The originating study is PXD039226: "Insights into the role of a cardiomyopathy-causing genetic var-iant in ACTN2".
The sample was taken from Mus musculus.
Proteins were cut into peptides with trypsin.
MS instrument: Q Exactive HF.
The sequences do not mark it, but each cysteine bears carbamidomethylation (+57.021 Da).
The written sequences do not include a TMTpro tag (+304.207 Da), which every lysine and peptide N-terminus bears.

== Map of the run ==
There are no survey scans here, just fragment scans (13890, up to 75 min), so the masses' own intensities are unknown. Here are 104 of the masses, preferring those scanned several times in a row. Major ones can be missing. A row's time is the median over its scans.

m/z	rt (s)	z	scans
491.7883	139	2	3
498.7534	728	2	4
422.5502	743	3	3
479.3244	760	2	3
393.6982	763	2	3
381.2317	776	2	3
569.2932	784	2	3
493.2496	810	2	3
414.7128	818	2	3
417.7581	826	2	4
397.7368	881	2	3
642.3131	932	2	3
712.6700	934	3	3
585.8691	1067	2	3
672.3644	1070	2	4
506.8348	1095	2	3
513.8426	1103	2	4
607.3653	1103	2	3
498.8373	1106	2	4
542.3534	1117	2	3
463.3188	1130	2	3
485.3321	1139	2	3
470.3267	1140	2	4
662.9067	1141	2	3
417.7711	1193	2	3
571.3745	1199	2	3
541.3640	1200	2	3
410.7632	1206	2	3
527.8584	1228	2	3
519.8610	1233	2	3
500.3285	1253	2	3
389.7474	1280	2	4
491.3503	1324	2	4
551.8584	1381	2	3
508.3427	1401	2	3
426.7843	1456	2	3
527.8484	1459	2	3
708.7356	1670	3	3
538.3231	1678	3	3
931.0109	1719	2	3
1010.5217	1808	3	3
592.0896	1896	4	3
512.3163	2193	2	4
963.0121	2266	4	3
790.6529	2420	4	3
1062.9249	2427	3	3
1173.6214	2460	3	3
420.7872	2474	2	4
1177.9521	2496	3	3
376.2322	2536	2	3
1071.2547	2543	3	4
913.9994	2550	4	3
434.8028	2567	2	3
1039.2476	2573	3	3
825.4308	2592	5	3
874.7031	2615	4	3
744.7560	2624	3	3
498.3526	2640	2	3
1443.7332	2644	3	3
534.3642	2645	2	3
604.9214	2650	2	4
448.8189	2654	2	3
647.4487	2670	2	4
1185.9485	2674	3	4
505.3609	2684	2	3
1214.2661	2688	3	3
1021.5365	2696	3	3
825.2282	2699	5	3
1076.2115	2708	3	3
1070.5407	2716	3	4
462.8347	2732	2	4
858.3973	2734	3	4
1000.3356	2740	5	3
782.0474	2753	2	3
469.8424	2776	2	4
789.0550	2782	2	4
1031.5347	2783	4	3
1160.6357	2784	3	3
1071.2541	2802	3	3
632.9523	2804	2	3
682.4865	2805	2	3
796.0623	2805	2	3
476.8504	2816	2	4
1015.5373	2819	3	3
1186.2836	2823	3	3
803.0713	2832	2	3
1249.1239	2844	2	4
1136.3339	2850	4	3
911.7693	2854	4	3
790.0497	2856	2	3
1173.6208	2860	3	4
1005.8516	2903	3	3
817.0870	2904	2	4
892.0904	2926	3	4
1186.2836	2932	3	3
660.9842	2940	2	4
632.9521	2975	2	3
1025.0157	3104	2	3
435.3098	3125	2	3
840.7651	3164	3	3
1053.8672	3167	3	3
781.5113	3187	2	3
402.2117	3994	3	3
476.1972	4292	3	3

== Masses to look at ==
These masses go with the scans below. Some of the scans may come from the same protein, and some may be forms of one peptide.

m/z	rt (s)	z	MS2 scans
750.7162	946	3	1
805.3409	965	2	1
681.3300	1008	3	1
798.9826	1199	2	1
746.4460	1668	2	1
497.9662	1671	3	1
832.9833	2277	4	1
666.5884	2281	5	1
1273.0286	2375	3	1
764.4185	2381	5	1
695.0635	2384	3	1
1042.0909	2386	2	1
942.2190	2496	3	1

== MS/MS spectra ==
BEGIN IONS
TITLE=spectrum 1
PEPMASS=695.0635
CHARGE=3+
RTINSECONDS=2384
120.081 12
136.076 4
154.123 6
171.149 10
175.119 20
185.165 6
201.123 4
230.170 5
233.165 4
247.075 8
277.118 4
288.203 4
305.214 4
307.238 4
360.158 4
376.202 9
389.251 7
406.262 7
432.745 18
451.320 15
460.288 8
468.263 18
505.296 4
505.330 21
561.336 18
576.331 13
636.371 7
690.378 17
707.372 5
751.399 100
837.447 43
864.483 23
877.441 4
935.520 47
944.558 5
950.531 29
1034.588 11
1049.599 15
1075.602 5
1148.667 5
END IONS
Fragment matches:
| m/z | ion |
|---|---|
| 175.12 | y1 |
| 288.20 | y2 |
| 389.25 | y3 |
| 460.29 | y4 |
| 561.34 | y5 |
| 690.38 | y6 |
| 837.45 | y7 |
| 950.53 | y8 |
| 1049.60 | y9 |
| 1148.67 | y10 |
| 406.26 | b1 |
| 505.33 | b2 |
| 636.37 | b3 |
| 751.40 | b4 |
| 864.48 | b5 |
| 935.52 | b6 |
| 1034.59 | b7 |
| 247.08 | int. MD |
| 277.12 | int. FE |
| 360.16 | int. MDL |
| 120.08 | immonium F |
| 305.21 | cleaved tag |
Best match: TVMDLAVVLFETATLR 99%

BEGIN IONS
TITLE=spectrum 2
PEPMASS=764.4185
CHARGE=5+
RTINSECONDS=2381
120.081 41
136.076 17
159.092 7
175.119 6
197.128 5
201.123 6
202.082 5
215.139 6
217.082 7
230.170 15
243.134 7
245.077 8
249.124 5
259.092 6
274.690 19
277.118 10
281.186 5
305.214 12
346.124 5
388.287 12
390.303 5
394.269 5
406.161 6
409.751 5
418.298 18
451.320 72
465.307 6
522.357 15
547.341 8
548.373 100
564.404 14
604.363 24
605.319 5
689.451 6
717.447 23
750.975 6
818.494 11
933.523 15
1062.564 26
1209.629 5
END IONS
Fragment matches:
| m/z | ion |
|---|---|
| 451.32 | y1 |
| 548.37 | y2 |
| 274.69 | y2^2 |
| 418.30 | b1 |
| 547.34 | b2 |
| 604.36 | b3 |
| 717.45 | b4 |
| 818.49 | b5 |
| 933.52 | b6 |
| 1062.56 | b7 |
| 1209.63 | b8 |
| 390.30 | a1 |
| 689.45 | a4 |
| 197.13 | int. LT-H2O |
| 201.12 | int. LS |
| 202.08 | int. SN |
| 215.14 | int. LT |
| 217.08 | int. TD |
| 243.13 | int. EL |
| 245.08 | int. DE |
| 249.12 | int. EF-CO |
| 259.09 | int. EE |
| 277.12 | int. EF |
| 346.12 | int. TDE |
| 406.16 | int. EFE |
| 120.08 | immonium F |
| 305.21 | cleaved tag |
Best match: IEGLTDEFEELEFLSTINVGLTSISNLPK at M+1 85%; alternatively something else 15%

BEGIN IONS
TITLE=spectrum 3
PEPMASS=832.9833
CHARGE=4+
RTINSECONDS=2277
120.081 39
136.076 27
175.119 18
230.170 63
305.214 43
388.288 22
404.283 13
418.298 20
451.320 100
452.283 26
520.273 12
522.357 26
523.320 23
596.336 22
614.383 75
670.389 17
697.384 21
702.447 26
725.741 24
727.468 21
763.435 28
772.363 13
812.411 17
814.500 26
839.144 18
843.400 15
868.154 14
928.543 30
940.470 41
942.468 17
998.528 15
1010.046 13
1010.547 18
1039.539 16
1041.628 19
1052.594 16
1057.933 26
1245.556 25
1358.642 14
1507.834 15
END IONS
Fragment matches:
| m/z | ion |
|---|---|
| 451.32 | y1 |
| 614.38 | y2 |
| 727.47 | y3 |
| 814.50 | y4 |
| 928.54 | y5 |
| 1041.63 | y6 |
| 452.28 | b1 |
| 523.32 | b2 |
| 670.39 | b3 |
| 998.53 | b6 |
| 725.74 | b13^3 |
| 763.44 | b14^3 |
| 839.14 | b16^3 |
| 868.15 | b17^3 |
| 120.08 | immonium F |
| 136.08 | immonium Y |
| 305.21 | cleaved tag |
Best match: FAFQAEVNRMMKLIINSLYK 99%

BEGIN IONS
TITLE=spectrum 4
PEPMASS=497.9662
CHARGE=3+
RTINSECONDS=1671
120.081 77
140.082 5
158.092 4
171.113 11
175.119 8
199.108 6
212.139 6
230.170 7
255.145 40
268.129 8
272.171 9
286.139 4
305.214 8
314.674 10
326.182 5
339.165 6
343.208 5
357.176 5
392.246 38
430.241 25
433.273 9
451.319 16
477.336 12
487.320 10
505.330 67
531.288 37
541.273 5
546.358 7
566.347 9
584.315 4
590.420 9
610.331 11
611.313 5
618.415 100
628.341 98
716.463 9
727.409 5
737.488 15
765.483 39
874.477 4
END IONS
Fragment matches:
| m/z | ion |
|---|---|
| 175.12 | y1 |
| 272.17 | y2 |
| 343.21 | y3 |
| 430.24 | y4 |
| 531.29 | y5 |
| 628.34 | y6 |
| 314.67 | y6^2 |
| 727.41 | y7 |
| 874.48 | y8 |
| 392.25 | b1 |
| 505.33 | b2 |
| 618.42 | b3 |
| 765.48 | b4 |
| 158.09 | y1-NH3 |
| 255.15 | y2-NH3 |
| 326.18 | y3-NH3 |
| 610.33 | y6-H2O |
| 611.31 | y6-NH3 |
| 487.32 | b2-H2O |
| 477.34 | a2 |
| 590.42 | a3 |
| 737.49 | a4 |
| 171.11 | int. PT-CO |
| 199.11 | int. PT |
| 268.13 | int. PTS-H2O |
| 286.14 | int. PTS |
| 357.18 | int. PTSA |
| 120.08 | immonium F |
| 305.21 | cleaved tag |
Best match: SILFVPTSAPR 99%

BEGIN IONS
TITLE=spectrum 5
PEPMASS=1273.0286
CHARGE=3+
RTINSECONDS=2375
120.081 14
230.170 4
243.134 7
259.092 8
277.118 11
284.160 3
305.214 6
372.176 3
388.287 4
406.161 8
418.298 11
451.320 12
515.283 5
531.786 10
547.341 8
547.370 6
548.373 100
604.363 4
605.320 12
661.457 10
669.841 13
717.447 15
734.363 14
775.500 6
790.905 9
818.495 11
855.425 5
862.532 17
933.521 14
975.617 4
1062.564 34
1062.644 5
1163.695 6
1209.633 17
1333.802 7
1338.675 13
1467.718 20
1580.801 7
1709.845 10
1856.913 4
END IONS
Fragment matches:
| m/z | ion |
|---|---|
| 451.32 | y1 |
| 548.37 | y2 |
| 661.46 | y3 |
| 775.50 | y4 |
| 862.53 | y5 |
| 975.62 | y6 |
| 1062.64 | y7 |
| 1163.70 | y8 |
| 1333.80 | y10 |
| 418.30 | b1 |
| 547.34 | b2 |
| 604.36 | b3 |
| 717.45 | b4 |
| 818.50 | b5 |
| 933.52 | b6 |
| 1062.56 | b7 |
| 1209.63 | b8 |
| 1338.68 | b9 |
| 1467.72 | b10 |
| 1580.80 | b11 |
| 1709.85 | b12 |
| 1856.91 | b13 |
| 243.13 | int. EL |
| 259.09 | int. EE |
| 277.12 | int. EF |
| 372.18 | int. EEL |
| 406.16 | int. EFE |
| 120.08 | immonium F |
| 305.21 | cleaved tag |
Best match: IEGLTDEFEELEFLSTINVGLTSISNLPK 99%

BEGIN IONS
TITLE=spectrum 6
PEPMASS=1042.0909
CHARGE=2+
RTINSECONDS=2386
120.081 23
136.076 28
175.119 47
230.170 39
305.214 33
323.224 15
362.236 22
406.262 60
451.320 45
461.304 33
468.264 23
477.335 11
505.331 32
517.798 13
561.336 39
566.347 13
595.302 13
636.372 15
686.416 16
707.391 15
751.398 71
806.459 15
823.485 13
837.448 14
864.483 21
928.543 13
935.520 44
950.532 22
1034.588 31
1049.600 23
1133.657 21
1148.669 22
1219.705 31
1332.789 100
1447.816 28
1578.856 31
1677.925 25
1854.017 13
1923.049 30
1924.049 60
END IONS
The same neutral mass as scan 1, at another charge and at about the same time. The peaks in common include scan 1's b6, b7, y1, y5, y7, y8, y9 and y10.
Fragment matches:
| m/z | ion |
|---|---|
| 175.12 | y1 |
| 561.34 | y5 |
| 837.45 | y7 |
| 950.53 | y8 |
| 1049.60 | y9 |
| 1148.67 | y10 |
| 1219.71 | y11 |
| 1332.79 | y12 |
| 1447.82 | y13 |
| 1578.86 | y14 |
| 1677.93 | y15 |
| 406.26 | b1 |
| 505.33 | b2 |
| 636.37 | b3 |
| 751.40 | b4 |
| 864.48 | b5 |
| 935.52 | b6 |
| 1034.59 | b7 |
| 1133.66 | b8 |
| 477.34 | a2 |
| 120.08 | immonium F |
| 305.21 | cleaved tag |
Best match: TVMDLAVVLFETATLR 99%

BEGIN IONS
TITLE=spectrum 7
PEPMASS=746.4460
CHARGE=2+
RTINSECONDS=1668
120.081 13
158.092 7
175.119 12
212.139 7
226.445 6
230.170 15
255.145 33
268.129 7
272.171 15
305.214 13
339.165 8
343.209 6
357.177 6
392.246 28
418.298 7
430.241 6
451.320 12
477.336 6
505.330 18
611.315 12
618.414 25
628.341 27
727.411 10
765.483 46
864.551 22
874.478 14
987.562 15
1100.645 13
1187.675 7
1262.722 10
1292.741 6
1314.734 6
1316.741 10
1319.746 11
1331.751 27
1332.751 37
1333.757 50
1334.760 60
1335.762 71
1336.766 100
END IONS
The same neutral mass as scan 4, at another charge and at about the same time. Recurring here: that scan's b4, y1, y2, y3, y4, y6, y7 and y8.
Fragment matches:
| m/z | ion |
|---|---|
| 175.12 | y1 |
| 272.17 | y2 |
| 343.21 | y3 |
| 430.24 | y4 |
| 628.34 | y6 |
| 727.41 | y7 |
| 874.48 | y8 |
| 987.56 | y9 |
| 1100.65 | y10 |
| 392.25 | b1 |
| 505.33 | b2 |
| 618.41 | b3 |
| 765.48 | b4 |
| 864.55 | b5 |
| 158.09 | y1-NH3 |
| 255.15 | y2-NH3 |
| 611.32 | y6-NH3 |
| 477.34 | a2 |
| 357.18 | int. PTSA |
| 120.08 | immonium F |
| 305.21 | cleaved tag |
Best match: SILFVPTSAPR 99%

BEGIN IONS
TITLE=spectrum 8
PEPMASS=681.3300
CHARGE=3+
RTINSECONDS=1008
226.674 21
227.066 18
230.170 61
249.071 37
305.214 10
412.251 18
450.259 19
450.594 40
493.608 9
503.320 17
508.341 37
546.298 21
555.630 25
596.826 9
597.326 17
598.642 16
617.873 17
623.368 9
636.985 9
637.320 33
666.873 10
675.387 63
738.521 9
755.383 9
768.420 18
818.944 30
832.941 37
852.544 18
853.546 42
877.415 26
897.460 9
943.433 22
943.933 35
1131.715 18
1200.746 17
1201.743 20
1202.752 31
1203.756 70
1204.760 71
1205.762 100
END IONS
Fragment matches:
| m/z | ion |
|---|---|
| 249.07 | y2 |
| 617.87 | b5^2 |
| 675.39 | b6^2 |
| 768.42 | b8^2 |
| 832.94 | b9^2 |
| 897.46 | b10^2 |
| 503.32 | b3-NH3^2 |
| 666.87 | b6-NH3^2 |
| 305.21 | cleaved tag |
Best match: KREPDDEGEEDD 90%

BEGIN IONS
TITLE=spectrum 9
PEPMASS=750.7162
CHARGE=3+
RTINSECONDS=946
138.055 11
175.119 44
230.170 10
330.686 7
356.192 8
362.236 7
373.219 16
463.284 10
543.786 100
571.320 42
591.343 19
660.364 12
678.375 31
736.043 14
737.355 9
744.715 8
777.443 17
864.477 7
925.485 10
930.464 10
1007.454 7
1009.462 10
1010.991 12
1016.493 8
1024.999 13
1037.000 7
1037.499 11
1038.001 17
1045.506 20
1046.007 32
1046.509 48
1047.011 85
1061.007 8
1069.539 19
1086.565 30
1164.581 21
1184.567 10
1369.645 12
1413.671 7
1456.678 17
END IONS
Fragment matches:
| m/z | ion |
|---|---|
| 175.12 | y1 |
| 373.22 | y3 |
| 571.32 | y5 |
| 1086.57 | y10 |
| 543.79 | y10^2 |
| 737.36 | y14^2 |
| 362.24 | b1 |
| 463.28 | b2 |
| 591.34 | b3 |
| 678.38 | b4 |
| 777.44 | b5 |
| 864.48 | b6 |
| 1164.58 | b9 |
| 356.19 | y3-NH3 |
| 925.49 | y8-NH3 |
| 1069.54 | y10-NH3 |
| 1184.57 | y11-NH3 |
| 1369.65 | y13-NH3 |
| 1456.68 | y14-NH3 |
| 660.36 | b4-H2O |
| 930.46 | b16-H2O^2 |
| 744.72 | p-H2O^3 |
Best match: GTQSVSGQDGSSQRPTPTR 99%

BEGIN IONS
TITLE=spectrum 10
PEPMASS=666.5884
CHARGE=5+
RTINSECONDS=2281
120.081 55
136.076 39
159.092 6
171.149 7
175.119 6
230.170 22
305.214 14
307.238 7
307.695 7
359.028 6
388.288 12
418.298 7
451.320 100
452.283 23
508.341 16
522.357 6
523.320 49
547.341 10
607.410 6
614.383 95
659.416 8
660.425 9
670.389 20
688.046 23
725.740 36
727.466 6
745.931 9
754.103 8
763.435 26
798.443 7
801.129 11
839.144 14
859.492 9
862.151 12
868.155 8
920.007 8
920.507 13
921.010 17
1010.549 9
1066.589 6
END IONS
Same neutral mass as scan 3, in a different charge state and at about the same time. Shared peaks include scan 3's b3, b13^3, b14^3, b16^3, b17^3, y1, y2 and y3.
Fragment matches:
| m/z | ion |
|---|---|
| 451.32 | y1 |
| 614.38 | y2 |
| 307.70 | y2^2 |
| 727.47 | y3 |
| 452.28 | b1 |
| 523.32 | b2 |
| 670.39 | b3 |
| 798.44 | b4 |
| 688.05 | b12^3 |
| 725.74 | b13^3 |
| 763.44 | b14^3 |
| 801.13 | b15^3 |
| 839.14 | b16^3 |
| 868.16 | b17^3 |
| 120.08 | immonium F |
| 136.08 | immonium Y |
| 305.21 | cleaved tag |
Best match: FAFQAEVNRMMKLIINSLYK 99%

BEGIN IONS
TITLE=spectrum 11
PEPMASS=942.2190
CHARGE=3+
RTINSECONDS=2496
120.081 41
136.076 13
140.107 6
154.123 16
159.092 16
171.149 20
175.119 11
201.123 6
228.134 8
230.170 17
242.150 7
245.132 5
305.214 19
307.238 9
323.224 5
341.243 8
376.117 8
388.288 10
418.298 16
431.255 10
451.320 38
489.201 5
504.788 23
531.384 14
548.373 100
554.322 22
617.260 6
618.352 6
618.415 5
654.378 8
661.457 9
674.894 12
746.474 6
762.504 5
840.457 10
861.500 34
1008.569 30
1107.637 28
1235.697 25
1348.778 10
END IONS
Fragment matches:
| m/z | ion |
|---|---|
| 451.32 | y1 |
| 548.37 | y2 |
| 661.46 | y3 |
| 762.50 | y4 |
| 418.30 | b1 |
| 531.38 | b2 |
| 618.42 | b3 |
| 746.47 | b4 |
| 861.50 | b5 |
| 1008.57 | b6 |
| 1107.64 | b7 |
| 1235.70 | b8 |
| 1348.78 | b9 |
| 201.12 | int. LS |
| 228.13 | int. VQ |
| 242.15 | int. QI |
| 245.13 | int. IM |
| 376.12 | int. MED |
| 489.20 | int. IMED |
| 120.08 | immonium F |
| 305.21 | cleaved tag |
Best match: LLSQDFVQIMEDIILTLPK 99%

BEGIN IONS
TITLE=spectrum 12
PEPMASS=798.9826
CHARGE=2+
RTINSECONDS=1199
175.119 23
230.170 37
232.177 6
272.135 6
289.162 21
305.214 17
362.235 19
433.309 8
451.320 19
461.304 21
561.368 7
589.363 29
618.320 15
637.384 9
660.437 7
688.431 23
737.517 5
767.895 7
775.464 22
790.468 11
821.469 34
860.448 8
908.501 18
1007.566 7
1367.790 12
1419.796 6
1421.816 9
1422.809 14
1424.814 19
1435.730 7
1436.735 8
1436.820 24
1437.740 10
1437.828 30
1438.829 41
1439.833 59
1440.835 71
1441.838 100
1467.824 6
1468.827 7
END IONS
Fragment matches:
| m/z | ion |
|---|---|
| 175.12 | y1 |
| 289.16 | y2 |
| 618.32 | y5 |
| 860.45 | y7 |
| 737.52 | b1 |
| 272.14 | y2-NH3 |
| 790.47 | p-NH3^2 |
| 305.21 | cleaved tag |
Best match: KLELSENR 90%

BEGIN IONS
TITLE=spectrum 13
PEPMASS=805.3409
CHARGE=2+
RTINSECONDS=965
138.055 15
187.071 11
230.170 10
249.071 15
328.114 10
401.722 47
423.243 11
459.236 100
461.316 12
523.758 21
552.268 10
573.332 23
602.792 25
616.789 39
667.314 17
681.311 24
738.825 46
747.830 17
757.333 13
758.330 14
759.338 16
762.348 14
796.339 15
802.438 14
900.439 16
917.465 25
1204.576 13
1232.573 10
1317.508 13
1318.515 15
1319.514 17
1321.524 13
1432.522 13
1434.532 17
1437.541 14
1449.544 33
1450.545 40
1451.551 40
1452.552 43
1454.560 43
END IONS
Compared with scan 8, the neutral mass is about 432.30 Da lighter. Shared peaks include that scan's y2. Shifted by that mass, divided by the ion's charge: scan 8's b6^2 to 459.24 (b5^2 here), b8^2 to 552.27 (b7^2 here), b9^2 to 616.79 (b8^2 here), b10^2 to 681.31 (b9^2 here).
Fragment matches:
| m/z | ion |
|---|---|
| 249.07 | y2 |
| 461.32 | b1 |
| 802.44 | b4 |
| 917.47 | b5 |
| 459.24 | b5^2 |
| 523.76 | b6^2 |
| 552.27 | b7^2 |
| 1232.57 | b8 |
| 616.79 | b8^2 |
| 681.31 | b9^2 |
| 738.83 | b10^2 |
| 573.33 | b2-NH3 |
| 900.44 | b5-NH3 |
| 1204.58 | a8 |
| 796.34 | p-H2O^2 |
| 187.07 | int. EG |
| 328.11 | int. PDD |
Best match: REPDDEGEEDD 99%

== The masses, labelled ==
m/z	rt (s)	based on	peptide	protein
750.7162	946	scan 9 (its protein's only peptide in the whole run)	GTQSVSGQDGSSQRPTPTR	Filip1 (rests on one peptide)
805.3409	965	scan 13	REPDDEGEEDD	Anp32a
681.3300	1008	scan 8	KREPDDEGEEDD	Anp32a
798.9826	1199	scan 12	KLELSENR	Anp32a (or a close relative)
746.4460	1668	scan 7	SILFVPTSAPR	Hsp90b1
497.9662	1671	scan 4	SILFVPTSAPR	Hsp90b1
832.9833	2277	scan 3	FAFQAEVNRMMKLIINSLYK	Hsp90b1
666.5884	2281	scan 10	FAFQAEVNRMMKLIINSLYK	Hsp90b1
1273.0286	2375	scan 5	IEGLTDEFEELEFLSTINVGLTSISNLPK	Anp32a
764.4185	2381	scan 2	IEGLTDEFEELEFLSTINVGLTSISNLPK at M+1	Anp32a
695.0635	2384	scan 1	TVMDLAVVLFETATLR	Hsp90b1
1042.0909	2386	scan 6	TVMDLAVVLFETATLR	Hsp90b1
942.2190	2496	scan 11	LLSQDFVQIMEDIILTLPK	Ddx6

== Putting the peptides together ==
- Scans 1, 3, 4, 6, 7 and 10: 3 peptides of Endoplasmin (Hsp90b1, P08113). These scans cover residues 76-95, 385-395 and 709-724 of its 802 residues.
- Scans 2, 5, 8, 12 and 13: 4 peptides of Acidic leucine-rich nuclear phosphoprotein 32 family member A (Anp32a, O35381). These scans cover residues 34-62, 68-75 and 236-247 of its 247 residues. 1 of the peptides could also come from a close relative.